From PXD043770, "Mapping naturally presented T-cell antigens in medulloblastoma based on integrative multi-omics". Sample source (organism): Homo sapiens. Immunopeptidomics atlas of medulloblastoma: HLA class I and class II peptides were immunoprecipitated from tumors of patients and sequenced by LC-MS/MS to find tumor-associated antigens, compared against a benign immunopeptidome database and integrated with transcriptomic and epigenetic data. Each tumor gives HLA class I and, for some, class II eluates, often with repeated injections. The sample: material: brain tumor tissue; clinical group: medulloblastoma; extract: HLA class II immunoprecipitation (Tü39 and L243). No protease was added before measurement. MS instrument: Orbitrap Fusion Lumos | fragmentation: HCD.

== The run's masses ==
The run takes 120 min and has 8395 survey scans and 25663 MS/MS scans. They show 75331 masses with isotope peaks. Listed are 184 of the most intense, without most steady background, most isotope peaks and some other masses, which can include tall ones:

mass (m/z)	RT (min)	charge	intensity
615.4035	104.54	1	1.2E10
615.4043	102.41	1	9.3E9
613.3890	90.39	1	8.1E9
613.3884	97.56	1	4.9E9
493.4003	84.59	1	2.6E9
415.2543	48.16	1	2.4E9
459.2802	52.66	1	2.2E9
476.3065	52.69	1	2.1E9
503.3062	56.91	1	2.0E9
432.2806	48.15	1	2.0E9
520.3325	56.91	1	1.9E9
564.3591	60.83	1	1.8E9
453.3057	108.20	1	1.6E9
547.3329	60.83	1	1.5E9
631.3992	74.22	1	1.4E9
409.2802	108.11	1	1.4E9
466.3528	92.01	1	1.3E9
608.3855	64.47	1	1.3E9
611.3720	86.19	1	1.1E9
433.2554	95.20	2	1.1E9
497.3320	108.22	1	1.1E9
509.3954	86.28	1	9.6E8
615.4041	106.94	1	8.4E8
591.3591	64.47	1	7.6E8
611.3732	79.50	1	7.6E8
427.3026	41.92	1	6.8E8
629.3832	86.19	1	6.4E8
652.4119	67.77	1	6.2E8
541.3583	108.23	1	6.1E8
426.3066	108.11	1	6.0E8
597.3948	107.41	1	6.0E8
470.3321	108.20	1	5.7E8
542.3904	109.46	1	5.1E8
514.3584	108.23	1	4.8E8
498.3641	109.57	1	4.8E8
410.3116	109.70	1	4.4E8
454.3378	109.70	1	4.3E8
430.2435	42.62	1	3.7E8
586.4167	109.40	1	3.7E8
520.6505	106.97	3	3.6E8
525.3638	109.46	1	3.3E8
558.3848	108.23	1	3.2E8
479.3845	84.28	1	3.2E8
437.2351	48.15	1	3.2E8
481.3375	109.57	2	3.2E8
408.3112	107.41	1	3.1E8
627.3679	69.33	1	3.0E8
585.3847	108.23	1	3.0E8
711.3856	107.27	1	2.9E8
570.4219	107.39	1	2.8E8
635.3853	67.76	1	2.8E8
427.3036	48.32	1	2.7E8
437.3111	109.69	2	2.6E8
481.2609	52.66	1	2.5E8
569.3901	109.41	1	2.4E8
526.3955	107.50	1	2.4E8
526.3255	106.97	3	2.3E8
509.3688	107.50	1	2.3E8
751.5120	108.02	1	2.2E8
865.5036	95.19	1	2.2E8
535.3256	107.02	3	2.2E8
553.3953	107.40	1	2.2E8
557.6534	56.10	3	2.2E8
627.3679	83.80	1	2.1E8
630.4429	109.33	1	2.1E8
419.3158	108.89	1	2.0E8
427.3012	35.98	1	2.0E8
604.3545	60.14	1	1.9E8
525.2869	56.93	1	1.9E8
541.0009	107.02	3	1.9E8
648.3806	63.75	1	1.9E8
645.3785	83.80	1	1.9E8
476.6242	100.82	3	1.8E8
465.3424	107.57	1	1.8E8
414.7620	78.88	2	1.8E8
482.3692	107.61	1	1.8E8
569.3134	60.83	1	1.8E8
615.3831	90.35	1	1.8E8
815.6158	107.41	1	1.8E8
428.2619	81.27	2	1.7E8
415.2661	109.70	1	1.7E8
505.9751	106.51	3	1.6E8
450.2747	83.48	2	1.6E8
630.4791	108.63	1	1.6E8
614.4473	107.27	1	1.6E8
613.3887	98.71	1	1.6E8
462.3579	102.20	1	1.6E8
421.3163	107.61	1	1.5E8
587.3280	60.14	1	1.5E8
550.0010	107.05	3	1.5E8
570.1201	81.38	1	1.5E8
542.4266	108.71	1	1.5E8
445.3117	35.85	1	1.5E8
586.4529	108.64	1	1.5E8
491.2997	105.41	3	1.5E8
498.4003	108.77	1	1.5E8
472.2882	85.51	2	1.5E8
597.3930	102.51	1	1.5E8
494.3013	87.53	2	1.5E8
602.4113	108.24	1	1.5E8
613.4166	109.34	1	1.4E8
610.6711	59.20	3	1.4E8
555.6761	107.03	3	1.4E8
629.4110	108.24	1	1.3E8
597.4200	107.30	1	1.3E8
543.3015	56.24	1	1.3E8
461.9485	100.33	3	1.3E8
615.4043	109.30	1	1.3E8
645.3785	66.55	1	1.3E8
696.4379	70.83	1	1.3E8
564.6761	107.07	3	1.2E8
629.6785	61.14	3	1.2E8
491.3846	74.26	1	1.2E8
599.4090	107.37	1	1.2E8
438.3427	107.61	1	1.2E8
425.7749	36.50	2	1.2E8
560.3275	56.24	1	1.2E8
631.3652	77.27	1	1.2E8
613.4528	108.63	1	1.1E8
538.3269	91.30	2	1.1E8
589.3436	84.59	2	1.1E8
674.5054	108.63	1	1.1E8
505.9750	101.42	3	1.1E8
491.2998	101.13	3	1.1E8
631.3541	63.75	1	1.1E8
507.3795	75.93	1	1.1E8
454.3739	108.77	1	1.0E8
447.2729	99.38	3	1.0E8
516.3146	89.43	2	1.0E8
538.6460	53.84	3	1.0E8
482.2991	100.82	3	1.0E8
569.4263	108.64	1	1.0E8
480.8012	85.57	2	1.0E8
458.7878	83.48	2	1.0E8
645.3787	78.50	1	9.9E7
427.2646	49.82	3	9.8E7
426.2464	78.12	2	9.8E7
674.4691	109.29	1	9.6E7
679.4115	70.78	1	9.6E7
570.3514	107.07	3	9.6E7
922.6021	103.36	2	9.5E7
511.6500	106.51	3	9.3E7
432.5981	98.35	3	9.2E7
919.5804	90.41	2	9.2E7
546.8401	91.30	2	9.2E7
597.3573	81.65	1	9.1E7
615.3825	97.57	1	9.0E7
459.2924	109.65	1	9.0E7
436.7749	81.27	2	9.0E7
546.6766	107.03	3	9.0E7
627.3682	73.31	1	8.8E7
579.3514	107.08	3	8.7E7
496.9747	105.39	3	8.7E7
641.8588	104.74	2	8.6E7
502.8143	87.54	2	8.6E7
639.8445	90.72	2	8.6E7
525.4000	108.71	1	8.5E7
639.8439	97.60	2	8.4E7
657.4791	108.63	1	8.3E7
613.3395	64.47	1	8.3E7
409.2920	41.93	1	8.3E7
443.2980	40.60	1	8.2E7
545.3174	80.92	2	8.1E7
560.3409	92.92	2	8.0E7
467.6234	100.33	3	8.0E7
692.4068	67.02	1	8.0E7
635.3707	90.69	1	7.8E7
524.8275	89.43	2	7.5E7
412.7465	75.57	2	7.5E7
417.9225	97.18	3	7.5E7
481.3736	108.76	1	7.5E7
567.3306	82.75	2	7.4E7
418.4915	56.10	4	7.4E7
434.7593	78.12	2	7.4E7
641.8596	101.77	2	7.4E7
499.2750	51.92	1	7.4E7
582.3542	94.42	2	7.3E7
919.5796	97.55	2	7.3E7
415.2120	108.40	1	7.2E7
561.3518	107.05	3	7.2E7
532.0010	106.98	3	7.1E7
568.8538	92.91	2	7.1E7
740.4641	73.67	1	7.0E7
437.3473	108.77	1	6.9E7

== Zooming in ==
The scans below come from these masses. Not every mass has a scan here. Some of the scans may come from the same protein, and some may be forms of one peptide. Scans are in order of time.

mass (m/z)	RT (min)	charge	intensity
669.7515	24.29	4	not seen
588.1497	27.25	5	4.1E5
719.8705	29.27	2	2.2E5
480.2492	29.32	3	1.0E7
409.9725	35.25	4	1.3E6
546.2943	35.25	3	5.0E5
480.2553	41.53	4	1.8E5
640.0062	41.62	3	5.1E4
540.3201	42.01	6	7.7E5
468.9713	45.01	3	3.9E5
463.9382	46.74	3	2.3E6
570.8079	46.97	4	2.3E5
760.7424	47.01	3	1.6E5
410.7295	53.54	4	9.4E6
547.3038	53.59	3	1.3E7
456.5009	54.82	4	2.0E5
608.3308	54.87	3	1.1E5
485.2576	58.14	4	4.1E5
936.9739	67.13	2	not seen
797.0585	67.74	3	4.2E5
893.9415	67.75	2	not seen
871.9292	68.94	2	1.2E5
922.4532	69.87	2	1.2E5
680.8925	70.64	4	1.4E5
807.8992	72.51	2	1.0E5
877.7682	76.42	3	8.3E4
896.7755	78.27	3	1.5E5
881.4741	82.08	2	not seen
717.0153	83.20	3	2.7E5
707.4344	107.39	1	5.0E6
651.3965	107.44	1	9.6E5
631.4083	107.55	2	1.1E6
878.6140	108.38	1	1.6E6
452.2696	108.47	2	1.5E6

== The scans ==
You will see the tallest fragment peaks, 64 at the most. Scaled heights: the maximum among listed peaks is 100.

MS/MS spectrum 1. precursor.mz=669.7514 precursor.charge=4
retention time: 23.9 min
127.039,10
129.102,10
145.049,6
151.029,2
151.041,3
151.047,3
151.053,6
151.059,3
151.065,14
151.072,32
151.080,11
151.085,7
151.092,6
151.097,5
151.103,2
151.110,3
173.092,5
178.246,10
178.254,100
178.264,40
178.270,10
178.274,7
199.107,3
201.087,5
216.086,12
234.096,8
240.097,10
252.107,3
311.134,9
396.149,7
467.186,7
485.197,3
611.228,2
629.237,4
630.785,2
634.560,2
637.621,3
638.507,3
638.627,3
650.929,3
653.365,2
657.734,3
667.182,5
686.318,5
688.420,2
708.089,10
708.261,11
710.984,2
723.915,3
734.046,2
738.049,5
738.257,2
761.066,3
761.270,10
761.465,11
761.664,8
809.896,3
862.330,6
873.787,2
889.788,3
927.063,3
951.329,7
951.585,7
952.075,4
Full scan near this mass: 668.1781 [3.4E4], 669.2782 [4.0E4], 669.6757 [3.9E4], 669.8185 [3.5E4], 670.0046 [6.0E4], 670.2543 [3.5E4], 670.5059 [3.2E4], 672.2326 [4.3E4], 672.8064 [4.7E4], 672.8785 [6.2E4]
Best hit: unassigned

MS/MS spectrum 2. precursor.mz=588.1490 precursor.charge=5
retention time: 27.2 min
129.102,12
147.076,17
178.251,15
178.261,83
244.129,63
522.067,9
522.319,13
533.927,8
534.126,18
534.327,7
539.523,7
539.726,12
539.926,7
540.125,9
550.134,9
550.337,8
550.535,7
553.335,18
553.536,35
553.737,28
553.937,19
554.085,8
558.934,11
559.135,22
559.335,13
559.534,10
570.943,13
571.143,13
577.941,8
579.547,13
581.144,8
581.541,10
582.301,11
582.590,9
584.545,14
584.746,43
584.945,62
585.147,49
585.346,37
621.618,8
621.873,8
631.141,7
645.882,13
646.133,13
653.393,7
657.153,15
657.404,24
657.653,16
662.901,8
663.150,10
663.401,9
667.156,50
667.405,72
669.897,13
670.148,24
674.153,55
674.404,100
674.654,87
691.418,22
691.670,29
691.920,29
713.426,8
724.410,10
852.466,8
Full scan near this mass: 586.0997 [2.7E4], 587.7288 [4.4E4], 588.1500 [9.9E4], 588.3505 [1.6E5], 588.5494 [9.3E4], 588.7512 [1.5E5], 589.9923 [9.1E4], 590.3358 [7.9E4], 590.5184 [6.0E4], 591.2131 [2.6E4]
Best hit: SSHKTFRIKRFLAKKQKQNRPIPQ
Probability: 0.60
Alternatives: none
Source protein: Large ribosomal subunit protein eL39 (RPL39, P62891), if the peptide is right
Ion assignments: {"y1": 147.076, "y2": 244.129, "y22^5": 553.335, "y22^5 13C": 553.536, "y22^5 13C2": 553.737, "y22^5 13C3": 553.937, "precursor-H2O^5": 584.545, "precursor-NH3^5": 584.746, "precursor-NH3^5 13C": 584.945, "precursor-NH3^5 13C2": 585.147, "precursor-NH3^5 13C3": 585.346, "y11-NH3++": 674.404, "y6": 724.410, "y7": 852.466}

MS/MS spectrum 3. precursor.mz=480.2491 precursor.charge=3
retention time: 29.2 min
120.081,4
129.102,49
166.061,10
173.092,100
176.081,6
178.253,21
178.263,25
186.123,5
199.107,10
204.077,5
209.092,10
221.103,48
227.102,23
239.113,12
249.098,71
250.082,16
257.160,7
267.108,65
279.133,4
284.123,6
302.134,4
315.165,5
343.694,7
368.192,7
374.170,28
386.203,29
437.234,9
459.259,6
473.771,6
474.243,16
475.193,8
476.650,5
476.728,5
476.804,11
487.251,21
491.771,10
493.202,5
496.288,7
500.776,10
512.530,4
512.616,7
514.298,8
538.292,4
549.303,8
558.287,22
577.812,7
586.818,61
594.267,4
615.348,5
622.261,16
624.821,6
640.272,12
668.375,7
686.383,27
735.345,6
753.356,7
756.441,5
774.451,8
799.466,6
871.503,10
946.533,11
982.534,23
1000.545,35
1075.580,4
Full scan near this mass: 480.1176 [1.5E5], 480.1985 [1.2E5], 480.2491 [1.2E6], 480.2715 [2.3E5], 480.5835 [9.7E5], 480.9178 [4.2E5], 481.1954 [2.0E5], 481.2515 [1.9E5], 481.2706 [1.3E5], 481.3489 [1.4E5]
Best hit: EHPEFLKAGKEPG
Probability: 0.99
Alternatives: none
Source protein: Gelsolin (GSN, P06396)
Ion assignments: {"imm. F": 120.081, "y2": 173.092, "internal GK": 186.123, "internal PE-CO": 199.107, "internal PE-H2O": 209.092, "internal PE": 227.102, "a2": 239.113, "b2-H2O": 249.098, "internal KAG": 257.160, "b2": 267.108, "y3-H2O": 284.123, "y3": 302.134, "internal GKE": 315.165, "y7++": 343.694, "internal PEF": 374.170, "internal AGKE": 386.203, "y12+++": 437.234, "y9++": 473.771, "precursor-H2O+++": 474.243, "b4-H2O": 475.193, "y5": 487.251, "b4": 493.202, "y10++": 538.292, "y6": 558.287, "y11-H2O++": 577.812, "y11++": 586.818, "internal PEFLK": 615.348, "b5-H2O": 622.261, "b11-H2O++": 624.821, "b5": 640.272, "y7-H2O": 668.375, "y7": 686.383, "b6-H2O": 735.345, "b6": 753.356, "y8": 799.466, "y9": 946.533, "y10": 1075.580}

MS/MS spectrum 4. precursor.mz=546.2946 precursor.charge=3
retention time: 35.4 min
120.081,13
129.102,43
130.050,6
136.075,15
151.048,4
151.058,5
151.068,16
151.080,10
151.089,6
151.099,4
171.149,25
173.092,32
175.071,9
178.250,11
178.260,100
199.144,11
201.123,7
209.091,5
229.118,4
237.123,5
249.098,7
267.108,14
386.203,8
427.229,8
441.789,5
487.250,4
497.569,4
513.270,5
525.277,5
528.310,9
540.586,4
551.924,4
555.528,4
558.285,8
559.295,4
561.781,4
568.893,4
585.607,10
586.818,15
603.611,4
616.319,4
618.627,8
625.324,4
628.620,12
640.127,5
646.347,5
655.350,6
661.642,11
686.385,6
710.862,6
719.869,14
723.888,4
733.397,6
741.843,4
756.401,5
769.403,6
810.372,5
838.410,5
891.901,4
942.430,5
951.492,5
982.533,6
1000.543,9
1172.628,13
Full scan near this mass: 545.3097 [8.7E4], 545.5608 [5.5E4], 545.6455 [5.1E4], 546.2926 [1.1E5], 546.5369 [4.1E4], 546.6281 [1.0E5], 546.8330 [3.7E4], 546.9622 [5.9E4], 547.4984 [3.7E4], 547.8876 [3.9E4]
Compared with scan 3, the neutral mass is about 198.14 Da heavier. Shared peaks include that scan's y2, y5, y6, y7 and y11++. Moved by the same mass: that scan's b5 to 838.410 (b7 here), b6 to 951.492 (b8 here).
Best hit: VVEHPEFLKAGKEPG
Probability: 0.99
Alternatives: none
Source protein: Gelsolin (GSN, P06396)
Ion assignments: {"imm. F": 120.081, "a2": 171.149, "y2": 173.092, "b2": 199.144, "internal AGKE": 386.203, "y5": 487.250, "y14+++": 513.270, "y6": 558.285, "y11++": 586.818, "y12-H2O++": 646.347, "y12++": 655.350, "y7": 686.385, "y13-H2O++": 710.862, "y13++": 719.869, "b13-H2O++": 723.888, "y14++": 769.403, "b7": 838.410, "b8": 951.492, "y11": 1172.628}

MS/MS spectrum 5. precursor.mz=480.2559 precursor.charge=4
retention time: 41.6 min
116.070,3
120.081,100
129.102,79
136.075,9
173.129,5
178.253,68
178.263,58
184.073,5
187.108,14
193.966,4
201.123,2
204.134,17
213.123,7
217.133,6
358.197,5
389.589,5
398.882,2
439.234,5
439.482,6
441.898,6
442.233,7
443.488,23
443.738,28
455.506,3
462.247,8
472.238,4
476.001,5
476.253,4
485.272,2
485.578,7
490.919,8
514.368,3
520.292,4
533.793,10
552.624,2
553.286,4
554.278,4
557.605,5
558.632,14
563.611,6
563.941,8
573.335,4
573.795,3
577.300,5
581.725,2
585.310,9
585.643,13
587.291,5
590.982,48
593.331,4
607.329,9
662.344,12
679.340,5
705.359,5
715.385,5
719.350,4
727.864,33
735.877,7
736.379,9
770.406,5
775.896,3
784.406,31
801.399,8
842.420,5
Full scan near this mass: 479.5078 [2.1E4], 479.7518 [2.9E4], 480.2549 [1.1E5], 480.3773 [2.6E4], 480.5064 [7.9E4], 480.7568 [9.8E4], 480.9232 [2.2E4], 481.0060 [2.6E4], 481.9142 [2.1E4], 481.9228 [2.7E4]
Best hit: FPGREFKITHQEMIKG
Probability: 0.98
Alternatives: none
Source protein: Methylthioribulose-1-phosphate dehydratase (APIP, Q96GX9)
Ion assignments: {"imm. F": 120.081, "y2-NH3": 187.108, "y2": 204.134, "a2": 217.133, "y15++++": 443.488, "y15++++ 13C": 443.738, "y8++": 472.238, "precursor-NH3++++": 476.001, "precursor-NH3++++ 13C": 476.253, "b12+++": 490.919, "y14+++": 558.632, "y5": 577.300, "b5": 587.291, "y15+++": 590.982, "b10++": 607.329, "b11-H2O++": 662.344, "y6": 705.359, "internal PGREFK": 715.385, "b12++": 735.877, "b12++ 13C": 736.379, "b13++": 801.399, "y7": 842.420}

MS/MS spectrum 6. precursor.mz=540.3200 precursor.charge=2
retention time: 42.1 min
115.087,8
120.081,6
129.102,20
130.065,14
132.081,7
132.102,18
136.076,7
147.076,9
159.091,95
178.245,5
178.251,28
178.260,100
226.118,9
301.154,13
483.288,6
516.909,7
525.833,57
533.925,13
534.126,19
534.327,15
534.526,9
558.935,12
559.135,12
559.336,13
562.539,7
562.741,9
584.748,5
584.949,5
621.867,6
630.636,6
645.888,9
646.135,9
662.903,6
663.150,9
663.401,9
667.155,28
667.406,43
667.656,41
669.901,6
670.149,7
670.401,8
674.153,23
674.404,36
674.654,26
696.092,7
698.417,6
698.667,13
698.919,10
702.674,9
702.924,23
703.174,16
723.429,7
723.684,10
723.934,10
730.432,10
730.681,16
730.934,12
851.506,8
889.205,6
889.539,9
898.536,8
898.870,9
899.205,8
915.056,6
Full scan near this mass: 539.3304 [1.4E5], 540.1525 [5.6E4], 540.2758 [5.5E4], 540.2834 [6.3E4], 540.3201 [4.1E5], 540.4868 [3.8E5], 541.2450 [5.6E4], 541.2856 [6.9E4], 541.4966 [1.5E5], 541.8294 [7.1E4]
Best hit: none found

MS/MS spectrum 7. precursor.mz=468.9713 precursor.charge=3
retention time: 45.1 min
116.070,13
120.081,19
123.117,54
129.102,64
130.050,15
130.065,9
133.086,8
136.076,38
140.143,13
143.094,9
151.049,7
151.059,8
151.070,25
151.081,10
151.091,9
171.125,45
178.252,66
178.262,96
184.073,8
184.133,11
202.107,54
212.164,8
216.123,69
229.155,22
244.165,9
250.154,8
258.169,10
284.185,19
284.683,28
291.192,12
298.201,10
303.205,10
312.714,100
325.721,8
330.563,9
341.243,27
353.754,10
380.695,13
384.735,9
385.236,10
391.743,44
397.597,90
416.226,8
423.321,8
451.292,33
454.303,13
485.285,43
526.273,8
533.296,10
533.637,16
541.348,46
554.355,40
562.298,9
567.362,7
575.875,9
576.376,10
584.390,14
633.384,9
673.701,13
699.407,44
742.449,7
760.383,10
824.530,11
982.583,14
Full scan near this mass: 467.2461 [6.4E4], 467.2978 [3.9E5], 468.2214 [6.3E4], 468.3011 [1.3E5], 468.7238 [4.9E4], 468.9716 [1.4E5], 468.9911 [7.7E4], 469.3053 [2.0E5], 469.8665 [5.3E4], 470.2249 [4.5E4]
Best hit: unknown

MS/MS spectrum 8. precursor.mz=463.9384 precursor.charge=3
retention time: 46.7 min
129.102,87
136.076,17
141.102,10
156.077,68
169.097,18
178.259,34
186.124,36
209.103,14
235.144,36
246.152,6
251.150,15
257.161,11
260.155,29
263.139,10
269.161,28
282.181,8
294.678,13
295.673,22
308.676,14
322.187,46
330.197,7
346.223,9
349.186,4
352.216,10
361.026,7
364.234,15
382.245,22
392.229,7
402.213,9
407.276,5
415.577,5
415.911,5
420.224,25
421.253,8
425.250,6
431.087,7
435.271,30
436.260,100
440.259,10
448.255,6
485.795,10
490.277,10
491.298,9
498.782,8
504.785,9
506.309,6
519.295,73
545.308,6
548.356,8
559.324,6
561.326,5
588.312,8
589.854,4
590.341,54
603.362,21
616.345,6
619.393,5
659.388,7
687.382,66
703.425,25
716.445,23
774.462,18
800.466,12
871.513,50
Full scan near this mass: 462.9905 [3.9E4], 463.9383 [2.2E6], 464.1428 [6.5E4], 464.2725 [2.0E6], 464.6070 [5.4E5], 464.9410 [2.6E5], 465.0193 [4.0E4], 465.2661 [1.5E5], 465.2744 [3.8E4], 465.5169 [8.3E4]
Best hit: AGKYVPAIAHLIH
Probability: 0.99
Alternatives: none
Source protein: Probable serine carboxypeptidase CPVL (CPVL, Q9H3G5)
Ion assignments: {"imm. Y": 136.076, "internal PA-CO": 141.102, "y1": 156.077, "internal PA": 169.097, "internal GK": 186.124, "internal AH": 209.103, "internal YV-CO": 235.144, "y2-H2O": 251.150, "b3": 257.161, "y4++": 260.155, "internal YV": 263.139, "y2": 269.161, "internal PAI": 282.181, "y5++": 295.673, "b6++": 308.676, "internal IAH": 322.187, "internal GKY": 349.186, "y6++": 352.216, "y3-H2O": 364.234, "y3": 382.245, "a4": 392.229, "b4-H2O": 402.213, "b4": 420.224, "y11+++": 421.253, "internal IAHL": 435.271, "y12+++": 440.259, "internal GKYV": 448.255, "y9++": 485.795, "internal PAIAH": 490.277, "a5": 491.298, "b10++": 504.785, "b5": 519.295, "b11++": 561.326, "y5": 590.341, "internal PAIAHL": 603.362, "b6": 616.345, "a7": 659.388, "b7": 687.382, "y6": 703.425, "y7": 774.462, "b8": 800.466}

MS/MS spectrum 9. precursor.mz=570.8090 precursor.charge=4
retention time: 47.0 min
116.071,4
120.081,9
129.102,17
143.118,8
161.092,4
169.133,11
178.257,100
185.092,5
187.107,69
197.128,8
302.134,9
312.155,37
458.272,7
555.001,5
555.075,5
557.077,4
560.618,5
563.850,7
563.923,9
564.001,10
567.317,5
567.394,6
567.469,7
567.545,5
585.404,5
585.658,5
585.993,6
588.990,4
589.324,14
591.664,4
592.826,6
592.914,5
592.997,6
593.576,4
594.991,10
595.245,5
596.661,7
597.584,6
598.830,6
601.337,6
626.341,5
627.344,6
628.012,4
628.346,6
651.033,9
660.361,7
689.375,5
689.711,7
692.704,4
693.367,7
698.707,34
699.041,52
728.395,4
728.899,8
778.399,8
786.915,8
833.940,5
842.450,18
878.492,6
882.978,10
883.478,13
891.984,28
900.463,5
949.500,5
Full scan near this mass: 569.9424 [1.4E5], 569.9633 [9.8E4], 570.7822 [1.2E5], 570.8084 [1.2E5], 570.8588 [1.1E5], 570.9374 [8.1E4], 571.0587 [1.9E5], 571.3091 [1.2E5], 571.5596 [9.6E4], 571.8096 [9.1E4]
Best hit: GTGQKQIWRIEGSNKVPVDPA
Probability: 0.90
Alternatives: none
Source protein: Gelsolin (GSN, P06396)
Ion assignments: {"y2": 187.107, "y3": 302.134, "internal PVD": 312.155, "b16+++": 594.991, "b17+++": 627.344, "b18+++": 660.361, "b19+++": 698.707, "b19+++ 13C": 699.041, "b14++": 778.399, "b15-NH3++": 833.940, "b15++": 842.450, "b16-H2O++": 882.978, "b16-NH3++": 883.478, "b16++": 891.984}

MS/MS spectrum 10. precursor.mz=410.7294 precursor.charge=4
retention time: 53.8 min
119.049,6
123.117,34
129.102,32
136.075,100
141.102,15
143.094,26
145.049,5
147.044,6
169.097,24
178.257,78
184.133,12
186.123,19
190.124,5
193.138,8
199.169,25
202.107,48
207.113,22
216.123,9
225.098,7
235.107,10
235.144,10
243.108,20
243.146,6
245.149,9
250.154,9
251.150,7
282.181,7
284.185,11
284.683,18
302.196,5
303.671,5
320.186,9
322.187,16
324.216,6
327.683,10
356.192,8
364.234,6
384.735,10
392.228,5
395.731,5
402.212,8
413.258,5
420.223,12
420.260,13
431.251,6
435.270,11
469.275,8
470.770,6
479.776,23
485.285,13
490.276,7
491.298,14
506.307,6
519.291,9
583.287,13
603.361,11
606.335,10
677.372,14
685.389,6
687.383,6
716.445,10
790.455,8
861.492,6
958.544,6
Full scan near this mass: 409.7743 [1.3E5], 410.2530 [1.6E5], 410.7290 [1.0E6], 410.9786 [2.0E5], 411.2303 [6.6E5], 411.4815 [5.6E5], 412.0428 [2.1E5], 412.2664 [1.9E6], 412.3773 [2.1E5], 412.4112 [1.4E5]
Best hit: YAGKYVPAIAHLIHS
Probability: 0.99
Alternatives: none
Source protein: Probable serine carboxypeptidase CPVL (CPVL, Q9H3G5)
Ion assignments: {"imm. Y": 136.075, "a2": 207.113, "y2-H2O": 225.098, "b2": 235.107, "y4++": 235.144, "y2": 243.108, "internal PAI": 282.181, "y5++": 303.671, "y9+++": 320.186, "internal IAH": 322.187, "y3": 356.192, "internal HLI": 364.234, "a4": 392.228, "y7++": 395.731, "b4-H2O": 402.212, "b4": 420.223, "y8++": 431.251, "internal IAHL": 435.270, "y4": 469.275, "y9-H2O++": 470.770, "y9++": 479.776, "internal PAIAH": 490.276, "b5": 583.287, "internal PAIAHL": 603.361, "y5": 606.335, "y6": 677.372, "y7": 790.455, "y8": 861.492, "y9": 958.544}

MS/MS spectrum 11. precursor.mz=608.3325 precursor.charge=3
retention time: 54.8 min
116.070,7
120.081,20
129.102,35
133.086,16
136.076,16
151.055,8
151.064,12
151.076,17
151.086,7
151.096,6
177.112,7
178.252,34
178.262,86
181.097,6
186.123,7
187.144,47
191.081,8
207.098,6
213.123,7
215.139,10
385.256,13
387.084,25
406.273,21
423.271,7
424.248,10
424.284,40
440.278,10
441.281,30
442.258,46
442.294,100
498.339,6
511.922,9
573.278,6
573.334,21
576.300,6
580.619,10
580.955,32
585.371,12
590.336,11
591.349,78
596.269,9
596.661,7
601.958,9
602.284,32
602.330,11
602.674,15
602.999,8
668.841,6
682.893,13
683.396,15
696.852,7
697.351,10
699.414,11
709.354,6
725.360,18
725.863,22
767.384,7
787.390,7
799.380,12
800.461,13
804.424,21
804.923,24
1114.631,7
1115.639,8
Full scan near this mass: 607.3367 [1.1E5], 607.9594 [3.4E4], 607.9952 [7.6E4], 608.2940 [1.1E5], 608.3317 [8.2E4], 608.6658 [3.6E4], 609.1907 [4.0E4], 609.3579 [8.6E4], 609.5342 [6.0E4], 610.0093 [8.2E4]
Best hit: EDTIHIWKTNSLPLR
Probability: 0.90
Alternatives: none
Source protein: Plexin-B2 (PLXNB2, O15031)
Ion assignments: {"y3": 385.256, "y4": 498.339, "y5": 585.371, "b5": 596.269, "precursor-H2O+++": 602.330, "y11++": 682.893, "y11++ 13C": 683.396, "y6": 699.414, "b6": 709.354, "y7": 800.461, "y9": 1114.631, "y9 13C": 1115.639}

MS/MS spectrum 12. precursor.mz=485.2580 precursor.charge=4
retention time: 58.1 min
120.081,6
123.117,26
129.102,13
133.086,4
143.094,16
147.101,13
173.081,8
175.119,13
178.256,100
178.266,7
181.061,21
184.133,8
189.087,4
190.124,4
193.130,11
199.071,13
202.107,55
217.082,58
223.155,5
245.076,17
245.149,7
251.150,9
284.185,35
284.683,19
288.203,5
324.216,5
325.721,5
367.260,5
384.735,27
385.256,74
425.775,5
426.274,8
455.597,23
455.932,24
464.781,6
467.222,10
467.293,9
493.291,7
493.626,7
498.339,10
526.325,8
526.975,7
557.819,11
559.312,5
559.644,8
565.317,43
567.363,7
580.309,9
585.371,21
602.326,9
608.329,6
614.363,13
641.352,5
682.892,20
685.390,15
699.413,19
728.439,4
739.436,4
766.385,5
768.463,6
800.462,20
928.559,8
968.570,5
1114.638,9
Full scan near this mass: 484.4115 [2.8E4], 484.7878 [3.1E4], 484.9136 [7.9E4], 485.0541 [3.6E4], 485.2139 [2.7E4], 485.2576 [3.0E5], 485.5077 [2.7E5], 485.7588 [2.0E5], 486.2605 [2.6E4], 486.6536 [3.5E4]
Against scan 11, the neutral mass is about 115.03 Da heavier. The peaks in common include that scan's y3, y4, y5, y6, y7, y9 and y11++.
Best hit: DEDTIHIWKTNSLPLR
Probability: 0.99
Alternatives: none
Source protein: Plexin-B2 (PLXNB2, O15031)
Ion assignments: {"y1": 175.119, "y3++": 193.130, "a2": 217.082, "internal IH-CO": 223.155, "b2": 245.076, "internal IH": 251.150, "y5-H2O++": 284.185, "y2": 288.203, "y3": 385.256, "y11+++": 455.597, "y11+++ 13C": 455.932, "y8++": 464.781, "internal DTIH": 467.222, "y12+++": 493.291, "y12+++ 13C": 493.626, "y4": 498.339, "y13+++": 526.975, "y9++": 557.819, "y14+++": 565.317, "y5-H2O": 567.363, "y5": 585.371, "y15+++": 608.329, "y10++": 614.363, "y11++": 682.892, "y6": 699.413, "y12++": 739.436, "y7": 800.462, "y8": 928.559, "y9": 1114.638}

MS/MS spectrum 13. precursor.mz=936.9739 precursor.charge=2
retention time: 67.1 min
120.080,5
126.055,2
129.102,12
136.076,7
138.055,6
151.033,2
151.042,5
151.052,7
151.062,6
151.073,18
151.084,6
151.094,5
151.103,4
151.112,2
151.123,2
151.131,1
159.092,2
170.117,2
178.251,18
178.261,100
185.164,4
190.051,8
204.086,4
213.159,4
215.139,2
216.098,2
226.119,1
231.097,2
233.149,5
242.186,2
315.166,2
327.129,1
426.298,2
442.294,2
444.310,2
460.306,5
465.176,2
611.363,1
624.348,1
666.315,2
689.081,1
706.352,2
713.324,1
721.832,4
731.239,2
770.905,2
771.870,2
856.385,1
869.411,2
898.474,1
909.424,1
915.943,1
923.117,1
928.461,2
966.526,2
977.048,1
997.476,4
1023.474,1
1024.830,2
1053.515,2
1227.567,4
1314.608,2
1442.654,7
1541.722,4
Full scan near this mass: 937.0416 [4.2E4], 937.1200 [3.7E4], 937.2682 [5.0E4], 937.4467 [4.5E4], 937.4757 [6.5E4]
Best hit: IKYDWYQTESQVVIT
Probability: 0.99
Alternatives: none
Source protein: Protein SGT1 homolog (SUGT1, Q9Y2Z0)
Ion assignments: {"imm. Y": 136.076, "imm. W": 159.092, "y2-H2O": 215.139, "y2": 233.149, "b2": 242.186, "b5": 706.352, "b11-NH3++": 713.324, "b11++": 721.832, "b6": 869.411, "precursor-NH3++": 928.461, "b7": 997.476, "b9": 1227.567, "b10": 1314.608, "b11": 1442.654, "b12": 1541.722}

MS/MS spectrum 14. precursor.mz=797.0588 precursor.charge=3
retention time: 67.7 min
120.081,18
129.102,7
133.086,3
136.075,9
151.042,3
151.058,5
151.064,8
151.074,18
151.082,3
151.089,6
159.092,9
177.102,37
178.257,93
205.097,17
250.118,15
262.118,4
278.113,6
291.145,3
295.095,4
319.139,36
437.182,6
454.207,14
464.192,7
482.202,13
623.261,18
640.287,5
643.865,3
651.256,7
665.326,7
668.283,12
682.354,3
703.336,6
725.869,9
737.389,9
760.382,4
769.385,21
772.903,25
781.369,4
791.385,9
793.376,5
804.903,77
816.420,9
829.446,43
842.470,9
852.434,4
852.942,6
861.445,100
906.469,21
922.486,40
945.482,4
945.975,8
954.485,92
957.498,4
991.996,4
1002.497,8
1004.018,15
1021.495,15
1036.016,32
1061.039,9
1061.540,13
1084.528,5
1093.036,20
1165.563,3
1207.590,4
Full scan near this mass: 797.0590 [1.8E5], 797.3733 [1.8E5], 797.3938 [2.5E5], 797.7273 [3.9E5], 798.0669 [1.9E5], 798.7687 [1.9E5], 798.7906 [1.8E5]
Best hit: GFNYWIASSRSVDLQTRIM[+15.9949]E
Probability: 0.99
Alternatives: none
Source protein: Golgi membrane protein 1 (GOLM1, Q8NBJ4)
Ion assignments: {"imm. F": 120.081, "imm. Y": 136.075, "imm. W": 159.092, "a2": 177.102, "b2": 205.097, "internal NY-CO": 250.118, "internal FN": 262.118, "internal NY": 278.113, "a3": 291.145, "y2": 295.095, "b3": 319.139, "a4": 454.207, "b4-H2O": 464.192, "b4": 482.202, "a5": 640.287, "b5-NH3": 651.256, "y5": 665.326, "b5": 668.283, "y11++": 682.354, "y12++": 725.869, "y13-CH4SO++": 737.389, "y13-H2O++": 760.382, "y13++": 769.385, "y14-CH4SO++": 772.903, "b6": 781.369, "precursor-NH3+++": 791.385, "y14++": 804.903, "y15-CH4SO++": 829.446, "y7-CH4SO": 842.470, "y15-H2O++": 852.434, "y15-H2O++ 13C": 852.942, "y15++": 861.445, "y7": 906.469, "y16-CH4SO++": 922.486, "y16-H2O++": 945.482, "y16-NH3++": 945.975, "y16++": 954.485, "y8-CH4SO": 957.498, "y17-CH4SO++": 1004.018, "y8": 1021.495, "y17++": 1036.016, "y18-CH4SO++": 1061.039, "y18-CH4SO++ 13C": 1061.540, "y18-NH3++": 1084.528, "y18++": 1093.036, "y10": 1207.590}

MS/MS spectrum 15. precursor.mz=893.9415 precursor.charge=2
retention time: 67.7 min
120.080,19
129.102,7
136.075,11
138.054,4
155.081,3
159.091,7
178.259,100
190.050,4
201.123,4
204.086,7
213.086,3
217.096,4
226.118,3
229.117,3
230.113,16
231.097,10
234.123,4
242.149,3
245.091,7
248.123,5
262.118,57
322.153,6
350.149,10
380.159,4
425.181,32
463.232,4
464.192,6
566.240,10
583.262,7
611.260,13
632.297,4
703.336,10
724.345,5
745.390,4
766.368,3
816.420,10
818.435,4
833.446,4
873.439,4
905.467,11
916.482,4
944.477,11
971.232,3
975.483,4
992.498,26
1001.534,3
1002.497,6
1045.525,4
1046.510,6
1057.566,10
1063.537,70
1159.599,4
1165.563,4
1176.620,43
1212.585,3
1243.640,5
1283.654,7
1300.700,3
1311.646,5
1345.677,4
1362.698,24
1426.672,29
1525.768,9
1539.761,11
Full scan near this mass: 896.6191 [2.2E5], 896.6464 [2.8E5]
Best hit: FNYWIASSRSVDLQT
Probability: 0.99
Alternatives: none
Source protein: Golgi membrane protein 1 (GOLM1, Q8NBJ4)
Ion assignments: {"imm. F": 120.080, "imm. Y": 136.075, "imm. W": 159.091, "internal DL-CO": 201.123, "internal DL": 229.117, "y2-H2O": 230.113, "y2-NH3": 231.097, "a2": 234.123, "internal LQ": 242.149, "b2-NH3": 245.091, "y2": 248.123, "b2": 262.118, "internal YW-CO": 322.153, "internal YW": 350.149, "b3": 425.181, "internal YWI": 463.232, "internal NYW": 464.192, "a4": 583.262, "b4": 611.260, "b5": 724.345, "y7": 818.435, "y8": 905.467, "y9": 992.498, "y10-H2O": 1045.525, "y10-NH3": 1046.510, "y10": 1063.537, "y11-NH3": 1159.599, "y11": 1176.620, "b10": 1212.585, "a11": 1283.654, "b11": 1311.646, "y12-NH3": 1345.677, "y12": 1362.698, "b12": 1426.672, "y13": 1525.768, "b13": 1539.761}

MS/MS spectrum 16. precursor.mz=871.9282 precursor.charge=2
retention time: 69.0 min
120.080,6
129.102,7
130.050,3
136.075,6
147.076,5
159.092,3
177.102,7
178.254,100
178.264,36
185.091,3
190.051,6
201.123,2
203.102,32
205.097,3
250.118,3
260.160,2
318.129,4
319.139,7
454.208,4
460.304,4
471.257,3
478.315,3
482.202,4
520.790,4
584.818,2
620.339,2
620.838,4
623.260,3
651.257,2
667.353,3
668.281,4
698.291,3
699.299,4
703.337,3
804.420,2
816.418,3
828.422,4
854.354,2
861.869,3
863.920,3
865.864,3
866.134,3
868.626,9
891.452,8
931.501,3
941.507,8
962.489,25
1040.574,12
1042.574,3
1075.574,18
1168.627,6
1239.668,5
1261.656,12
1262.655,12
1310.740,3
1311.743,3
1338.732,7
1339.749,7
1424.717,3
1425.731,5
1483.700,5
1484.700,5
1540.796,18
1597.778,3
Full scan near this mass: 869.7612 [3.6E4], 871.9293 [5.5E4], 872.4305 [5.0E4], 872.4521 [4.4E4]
Relative to scan 14, this peptide measures about 646.31 Da lighter. Shared peaks include that scan's b2, b3, b4 and b5. Shifted by that mass: that scan's y7 to 260.160 (y2 here).
Best hit: GFNYWIASSRSVDLQ
Probability: 0.99
Alternatives: none
Source protein: Golgi membrane protein 1 (GOLM1, Q8NBJ4)
Ion assignments: {"imm. F": 120.080, "y1-NH3": 130.050, "imm. Y": 136.075, "y1": 147.076, "imm. W": 159.092, "a2": 177.102, "b2": 205.097, "y2": 260.160, "b3": 319.139, "a4": 454.208, "b4": 482.202, "b5-NH3": 651.257, "b5": 668.281, "y7": 804.420, "y8": 891.452, "y9": 962.489, "y10": 1075.574, "y11": 1261.656, "y11 13C": 1262.655, "y12": 1424.717, "y12 13C": 1425.731, "b13": 1483.700, "b13 13C": 1484.700}
Likely co-fragmented peptide: NVERLSELVQAVSDPS, 2+, precursor 871.95. Ions: y2 203.102, y3 318.129, b7 828.422, b8 941.507, b9 1040.574, b10 1168.627, b11 1239.668, b12 1338.732, b14 1540.796

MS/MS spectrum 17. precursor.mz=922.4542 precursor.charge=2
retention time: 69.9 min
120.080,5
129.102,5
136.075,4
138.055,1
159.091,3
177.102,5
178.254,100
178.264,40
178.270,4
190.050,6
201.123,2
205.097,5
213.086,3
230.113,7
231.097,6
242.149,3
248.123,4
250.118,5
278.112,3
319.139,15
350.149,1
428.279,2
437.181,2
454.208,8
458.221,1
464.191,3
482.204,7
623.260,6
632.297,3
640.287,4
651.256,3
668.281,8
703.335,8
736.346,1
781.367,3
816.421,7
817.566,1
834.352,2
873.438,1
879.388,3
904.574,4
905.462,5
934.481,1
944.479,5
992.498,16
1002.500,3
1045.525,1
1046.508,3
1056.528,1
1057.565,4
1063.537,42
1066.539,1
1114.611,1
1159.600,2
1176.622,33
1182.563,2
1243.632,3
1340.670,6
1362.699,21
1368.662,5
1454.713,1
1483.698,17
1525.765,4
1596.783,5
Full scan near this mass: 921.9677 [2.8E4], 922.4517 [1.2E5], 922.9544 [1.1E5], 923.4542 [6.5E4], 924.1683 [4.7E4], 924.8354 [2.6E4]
Relative to scan 15, the neutral mass is about 57.03 Da heavier. Shared peaks include scan 15's y2, y8, y9, y10, y11, y12 and y13. Moved by the same mass: that scan's b2 to 319.139 (b3 here), b3 to 482.204 (b4 here), b4 to 668.281 (b5 here), b5 to 781.367 (b6 here), b11 to 1368.662 (b12 here).
Best hit: GFNYWIASSRSVDLQT
Probability: 0.99
Alternatives: none
Source protein: Golgi membrane protein 1 (GOLM1, Q8NBJ4)
Ion assignments: {"imm. F": 120.080, "imm. Y": 136.075, "imm. W": 159.091, "a2": 177.102, "b2": 205.097, "y2-H2O": 230.113, "y2-NH3": 231.097, "internal LQ": 242.149, "y2": 248.123, "internal NY-CO": 250.118, "internal NY": 278.112, "b3": 319.139, "internal YW": 350.149, "a4": 454.208, "y4-H2O": 458.221, "b4-H2O": 464.191, "b4": 482.204, "a5": 640.287, "b5-NH3": 651.256, "b5": 668.281, "b6": 781.367, "y8": 905.462, "y9": 992.498, "y10-H2O": 1045.525, "y10-NH3": 1046.508, "y10": 1063.537, "y11-NH3": 1159.600, "y11": 1176.622, "b10": 1182.563, "a12": 1340.670, "y12": 1362.699, "b12": 1368.662, "b13": 1483.698, "y13": 1525.765, "b14": 1596.783}

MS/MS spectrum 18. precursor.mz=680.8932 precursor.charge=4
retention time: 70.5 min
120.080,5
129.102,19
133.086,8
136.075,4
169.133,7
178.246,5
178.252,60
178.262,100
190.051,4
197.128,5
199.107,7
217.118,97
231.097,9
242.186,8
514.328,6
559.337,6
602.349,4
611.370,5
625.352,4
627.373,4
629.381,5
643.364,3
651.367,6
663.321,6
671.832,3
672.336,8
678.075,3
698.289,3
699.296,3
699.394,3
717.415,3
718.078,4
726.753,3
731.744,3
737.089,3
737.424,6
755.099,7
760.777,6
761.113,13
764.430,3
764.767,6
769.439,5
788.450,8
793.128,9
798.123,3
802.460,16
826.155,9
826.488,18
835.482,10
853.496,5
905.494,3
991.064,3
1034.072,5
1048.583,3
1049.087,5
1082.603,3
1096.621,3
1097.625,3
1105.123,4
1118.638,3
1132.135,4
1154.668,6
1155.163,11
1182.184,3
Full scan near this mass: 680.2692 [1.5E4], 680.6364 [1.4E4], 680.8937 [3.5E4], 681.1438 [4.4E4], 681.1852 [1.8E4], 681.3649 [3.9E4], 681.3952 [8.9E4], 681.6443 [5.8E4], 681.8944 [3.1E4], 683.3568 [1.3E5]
Best hit: LKAGKEPGLQIWRVEKFDLVPVPT
Probability: 0.90
Alternatives: none
Source protein: Gelsolin (GSN, P06396)
Ion assignments: {"imm. F": 120.080, "y2-H2O": 199.107, "y2": 217.118, "b2": 242.186, "b11-H2O++": 559.337, "b6": 627.373, "b18+++": 699.394, "b19+++": 737.089, "b19+++ 13C": 737.424, "b8-NH3": 764.430, "b21+++": 802.460, "b22+++": 835.482, "b15++": 853.496, "y15-NH3++": 905.494, "b17++": 991.064, "b18++": 1048.583, "b18++ 13C": 1049.087, "b19-NH3++": 1096.621, "b19++": 1105.123, "b11-NH3": 1118.638, "b20++": 1154.668, "b20++ 13C": 1155.163}

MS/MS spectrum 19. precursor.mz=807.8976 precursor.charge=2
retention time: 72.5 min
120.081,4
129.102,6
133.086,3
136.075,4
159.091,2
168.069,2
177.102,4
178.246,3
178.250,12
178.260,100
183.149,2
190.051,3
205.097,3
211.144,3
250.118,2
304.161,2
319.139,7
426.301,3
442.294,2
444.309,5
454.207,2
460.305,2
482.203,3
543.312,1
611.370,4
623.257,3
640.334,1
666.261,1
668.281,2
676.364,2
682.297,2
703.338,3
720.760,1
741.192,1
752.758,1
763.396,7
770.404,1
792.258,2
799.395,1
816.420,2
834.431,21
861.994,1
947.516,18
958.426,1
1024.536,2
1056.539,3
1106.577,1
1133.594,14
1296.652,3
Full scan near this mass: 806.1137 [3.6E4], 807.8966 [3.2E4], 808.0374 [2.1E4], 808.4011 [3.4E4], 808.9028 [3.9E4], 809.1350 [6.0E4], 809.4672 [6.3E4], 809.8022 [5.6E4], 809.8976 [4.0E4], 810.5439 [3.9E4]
Relative to scan 16, this peptide measures about 128.06 Da lighter. The peaks in common include that scan's b2, b3, b4 and b5. Shifted by that mass: scan 16's y7 to 676.364 (y6 here), y8 to 763.396 (y7 here), y9 to 834.431 (y8 here), y10 to 947.516 (y9 here), y11 to 1133.594 (y10 here).
Best hit: GFNYWIASSRSVDL
Probability: 0.99
Alternatives: none
Source protein: Golgi membrane protein 1 (GOLM1, Q8NBJ4)
Ion assignments: {"imm. F": 120.081, "imm. Y": 136.075, "imm. W": 159.091, "a2": 177.102, "b2": 205.097, "b3": 319.139, "a4": 454.207, "b4": 482.203, "b5": 668.281, "y6": 676.364, "y7": 763.396, "y8-H2O": 816.420, "y8": 834.431, "y9": 947.516, "y10": 1133.594, "y11": 1296.652}

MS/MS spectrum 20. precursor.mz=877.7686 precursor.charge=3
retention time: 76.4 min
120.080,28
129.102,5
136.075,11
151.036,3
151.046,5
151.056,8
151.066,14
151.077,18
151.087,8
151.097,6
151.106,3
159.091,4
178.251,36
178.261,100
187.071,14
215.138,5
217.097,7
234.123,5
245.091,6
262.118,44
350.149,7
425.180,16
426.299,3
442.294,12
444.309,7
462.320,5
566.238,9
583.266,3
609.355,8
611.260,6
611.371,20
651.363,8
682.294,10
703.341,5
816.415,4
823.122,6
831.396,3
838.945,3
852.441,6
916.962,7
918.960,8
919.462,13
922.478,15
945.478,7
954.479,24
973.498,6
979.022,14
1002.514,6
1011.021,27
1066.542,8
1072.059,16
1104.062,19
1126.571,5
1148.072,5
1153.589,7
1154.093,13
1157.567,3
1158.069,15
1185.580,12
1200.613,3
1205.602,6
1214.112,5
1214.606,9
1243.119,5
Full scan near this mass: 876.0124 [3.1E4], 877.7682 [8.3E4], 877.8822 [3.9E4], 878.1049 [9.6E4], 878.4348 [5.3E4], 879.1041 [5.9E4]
Compared with scan 15, the neutral mass is about 844.42 Da heavier. Recurring here: that scan's b2, b3 and b4.
Best hit: FNYWIASSRSVDLQTRIM[+15.9949]ELEG
Probability: 0.90
Alternatives: none
Source protein: Golgi membrane protein 1 (GOLM1, Q8NBJ4)
Ion assignments: {"imm. F": 120.080, "imm. Y": 136.075, "imm. W": 159.091, "y2-H2O": 187.071, "a2": 234.123, "b2-NH3": 245.091, "b2": 262.118, "b3": 425.180, "a4": 583.266, "b4": 611.260, "y16++": 918.960, "y16++ 13C": 919.462, "y17-CH4SO++": 922.478, "y17-H2O++": 945.478, "y17++": 954.479, "y18-CH4SO++": 979.022, "y18-NH3++": 1002.514, "y18++": 1011.021, "y19-CH4SO++": 1072.059, "y19++": 1104.062, "y20-CH4SO++": 1153.589, "y20-CH4SO++ 13C": 1154.093, "b19++": 1157.567, "y20++": 1185.580, "y10": 1205.602, "b20++": 1214.112, "b20++ 13C": 1214.606}

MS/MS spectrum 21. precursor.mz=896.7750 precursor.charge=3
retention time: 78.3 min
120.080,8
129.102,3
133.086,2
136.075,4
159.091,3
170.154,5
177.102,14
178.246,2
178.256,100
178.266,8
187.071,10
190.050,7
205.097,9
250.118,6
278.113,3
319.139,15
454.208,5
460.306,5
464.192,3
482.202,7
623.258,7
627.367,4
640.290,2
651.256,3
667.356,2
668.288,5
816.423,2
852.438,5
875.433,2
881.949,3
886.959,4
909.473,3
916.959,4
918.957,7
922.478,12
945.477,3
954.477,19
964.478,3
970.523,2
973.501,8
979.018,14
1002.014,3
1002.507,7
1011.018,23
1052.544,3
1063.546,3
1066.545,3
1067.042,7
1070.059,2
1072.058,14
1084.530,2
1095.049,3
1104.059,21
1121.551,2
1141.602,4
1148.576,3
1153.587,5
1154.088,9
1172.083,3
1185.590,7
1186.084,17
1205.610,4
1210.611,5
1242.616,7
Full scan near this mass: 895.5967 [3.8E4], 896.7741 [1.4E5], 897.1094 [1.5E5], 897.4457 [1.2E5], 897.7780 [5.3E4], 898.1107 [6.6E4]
Compared with scan 20, this peptide measures about 57.02 Da heavier. The peaks in common include scan 20's y10, y16++, y17++, y18++, y19++ and y20++. Shifted by that mass, divided by the ion's charge: that scan's b2 to 319.139 (b3 here), b3 to 482.202 (b4 here), b4 to 668.288 (b5 here), b19++ to 1186.084 (b20++ here), b20++ to 1242.616 (b21++ here).
Best hit: GFNYWIASSRSVDLQTRIM[+15.9949]ELEG
Probability: 0.99
Alternatives: none
Source protein: Golgi membrane protein 1 (GOLM1, Q8NBJ4)
Ion assignments: {"imm. F": 120.080, "imm. Y": 136.075, "imm. W": 159.091, "a2": 177.102, "y2-H2O": 187.071, "b2": 205.097, "internal NY-CO": 250.118, "internal NY": 278.113, "b3": 319.139, "a4": 454.208, "b4-H2O": 464.192, "b4": 482.202, "a5": 640.290, "b5-NH3": 651.256, "b5": 668.288, "y15++": 875.433, "y16-CH4SO++": 886.959, "y16++": 918.957, "y17-CH4SO++": 922.478, "y17-H2O++": 945.477, "y17++": 954.477, "y8": 964.478, "y18-CH4SO++": 979.018, "y18-H2O++": 1002.014, "y18-NH3++": 1002.507, "y18++": 1011.018, "y19-CH4SO++": 1072.058, "y19-H2O++": 1095.049, "y19++": 1104.059, "b19++": 1121.551, "y20-CH4SO++": 1153.587, "y20-CH4SO++ 13C": 1154.088, "y20++": 1185.590, "b20++": 1186.084, "y10": 1205.610, "b21++": 1242.616}

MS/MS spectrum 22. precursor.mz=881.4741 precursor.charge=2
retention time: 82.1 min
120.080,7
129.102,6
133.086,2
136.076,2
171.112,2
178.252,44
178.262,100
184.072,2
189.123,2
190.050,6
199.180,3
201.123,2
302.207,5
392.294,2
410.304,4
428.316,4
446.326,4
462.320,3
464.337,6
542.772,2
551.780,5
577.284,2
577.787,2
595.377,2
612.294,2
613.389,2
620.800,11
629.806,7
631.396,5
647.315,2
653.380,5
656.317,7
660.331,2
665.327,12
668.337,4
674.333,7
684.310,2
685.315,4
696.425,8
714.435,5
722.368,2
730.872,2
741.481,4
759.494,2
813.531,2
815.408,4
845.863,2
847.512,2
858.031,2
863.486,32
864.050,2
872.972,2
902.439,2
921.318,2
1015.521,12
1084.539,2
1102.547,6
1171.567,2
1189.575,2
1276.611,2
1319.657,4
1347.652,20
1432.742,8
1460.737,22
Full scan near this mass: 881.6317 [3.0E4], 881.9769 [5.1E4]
Best hit: GPLREDFSLSSSALIGL
Probability: 0.99
Alternatives: none
Source protein: Amyloid beta precursor like protein 2 (APLP2, Q06481)
Ion assignments: {"imm. F": 120.080, "y2-H2O": 171.112, "y2": 189.123, "y3": 302.207, "b10-H2O++": 542.772, "b10++": 551.780, "b12-H2O++": 629.806, "b13-H2O++": 665.327, "b6": 668.337, "b13++": 674.333, "b14++": 730.872, "b7": 815.408, "b8": 902.439, "b9": 1015.521, "b10-H2O": 1084.539, "b10": 1102.547, "b11-H2O": 1171.567, "b11": 1189.575, "b12": 1276.611, "a13": 1319.657, "b13": 1347.652, "a14": 1432.742, "b14": 1460.737}

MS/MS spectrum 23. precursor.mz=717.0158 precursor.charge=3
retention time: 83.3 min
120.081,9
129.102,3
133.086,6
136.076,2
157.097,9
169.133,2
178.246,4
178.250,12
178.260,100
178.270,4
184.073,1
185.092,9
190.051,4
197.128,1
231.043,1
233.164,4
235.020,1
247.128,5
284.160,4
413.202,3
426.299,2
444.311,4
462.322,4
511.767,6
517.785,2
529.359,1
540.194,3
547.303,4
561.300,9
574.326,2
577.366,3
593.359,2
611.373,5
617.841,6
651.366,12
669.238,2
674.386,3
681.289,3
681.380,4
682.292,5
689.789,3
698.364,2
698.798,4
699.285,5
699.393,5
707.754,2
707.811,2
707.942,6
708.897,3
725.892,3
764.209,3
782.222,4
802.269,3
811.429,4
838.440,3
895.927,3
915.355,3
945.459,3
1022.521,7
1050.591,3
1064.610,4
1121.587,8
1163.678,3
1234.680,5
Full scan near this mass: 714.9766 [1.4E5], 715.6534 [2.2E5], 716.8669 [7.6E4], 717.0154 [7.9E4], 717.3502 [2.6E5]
Best hit: EEEVFLKFVILHAEDDTD
Probability: 0.60
Alternatives: none
Source protein: TIR domain-containing adapter molecule 2 (TICAM2, Q86XR7), if the peptide is right
Ion assignments: {"imm. F": 120.081, "b8++": 511.767, "b9++": 561.300, "b10++": 617.841, "b11++": 674.386, "b8": 1022.521, "b9": 1121.587, "b10": 1234.680}

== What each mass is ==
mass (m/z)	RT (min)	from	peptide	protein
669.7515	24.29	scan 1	not assigned	-
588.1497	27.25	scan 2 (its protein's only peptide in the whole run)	SSHKTFRIKRFLAKKQKQNRPIPQ (uncertain)	RPL39, if the peptide is right (rests on one peptide)
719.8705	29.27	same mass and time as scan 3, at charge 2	EHPEFLKAGKEPG	GSN
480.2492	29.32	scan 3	EHPEFLKAGKEPG	GSN
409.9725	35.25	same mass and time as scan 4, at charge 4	VVEHPEFLKAGKEPG	GSN
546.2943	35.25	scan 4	VVEHPEFLKAGKEPG	GSN
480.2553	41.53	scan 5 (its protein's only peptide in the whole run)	FPGREFKITHQEMIKG	APIP (rests on one peptide)
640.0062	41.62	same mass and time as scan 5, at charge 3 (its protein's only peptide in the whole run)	FPGREFKITHQEMIKG	APIP (rests on one peptide)
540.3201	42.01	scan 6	not assigned	-
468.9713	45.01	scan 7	not assigned	-
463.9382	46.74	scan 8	AGKYVPAIAHLIH	CPVL
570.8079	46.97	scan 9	GTGQKQIWRIEGSNKVPVDPA	GSN
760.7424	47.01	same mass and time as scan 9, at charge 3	GTGQKQIWRIEGSNKVPVDPA	GSN
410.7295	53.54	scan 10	YAGKYVPAIAHLIHS	CPVL
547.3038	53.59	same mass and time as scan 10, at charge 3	YAGKYVPAIAHLIHS	CPVL
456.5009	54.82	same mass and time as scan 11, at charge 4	EDTIHIWKTNSLPLR	PLXNB2
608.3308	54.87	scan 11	EDTIHIWKTNSLPLR	PLXNB2
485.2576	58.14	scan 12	DEDTIHIWKTNSLPLR	PLXNB2
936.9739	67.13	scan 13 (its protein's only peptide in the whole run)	IKYDWYQTESQVVIT	SUGT1 (rests on one peptide)
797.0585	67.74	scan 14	GFNYWIASSRSVDLQTRIM[+15.9949]E	GOLM1
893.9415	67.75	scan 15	FNYWIASSRSVDLQT	GOLM1
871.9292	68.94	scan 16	GFNYWIASSRSVDLQ	GOLM1
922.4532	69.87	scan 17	GFNYWIASSRSVDLQT	GOLM1
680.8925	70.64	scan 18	LKAGKEPGLQIWRVEKFDLVPVPT	GSN
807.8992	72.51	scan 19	GFNYWIASSRSVDL	GOLM1
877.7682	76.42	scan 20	FNYWIASSRSVDLQTRIM[+15.9949]ELEG	GOLM1
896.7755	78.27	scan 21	GFNYWIASSRSVDLQTRIM[+15.9949]ELEG	GOLM1
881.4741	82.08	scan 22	GPLREDFSLSSSALIGL	APLP2
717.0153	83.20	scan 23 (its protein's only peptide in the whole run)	EEEVFLKFVILHAEDDTD (uncertain)	TICAM2, if the peptide is right (rests on one peptide)
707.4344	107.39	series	probably a PEG-type polymer or detergent, in a series 44.026 Da apart in neutral mass	-
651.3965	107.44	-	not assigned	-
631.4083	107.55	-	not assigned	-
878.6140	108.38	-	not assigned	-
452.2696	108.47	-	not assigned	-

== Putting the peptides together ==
- Scans 3, 4, 9 and 18: 4 peptides of Gelsolin (GSN, P06396). These scans cover residues 53-83 and 443-463 of its 782 residues.
- Scans 8 and 10: 2 peptides of Probable serine carboxypeptidase CPVL (CPVL, Q9H3G5). These scans cover residues 205-219 of its 476 residues.
- Scans 11 and 12: 2 peptides of Plexin-B2 (PLXNB2, O15031). These scans cover residues 1672-1687 of its 1838 residues.
- Scans 14, 15, 16, 17, 19, 20 and 21: 7 peptides of Golgi membrane protein 1 (GOLM1, Q8NBJ4). These scans cover residues 29-51 of its 401 residues.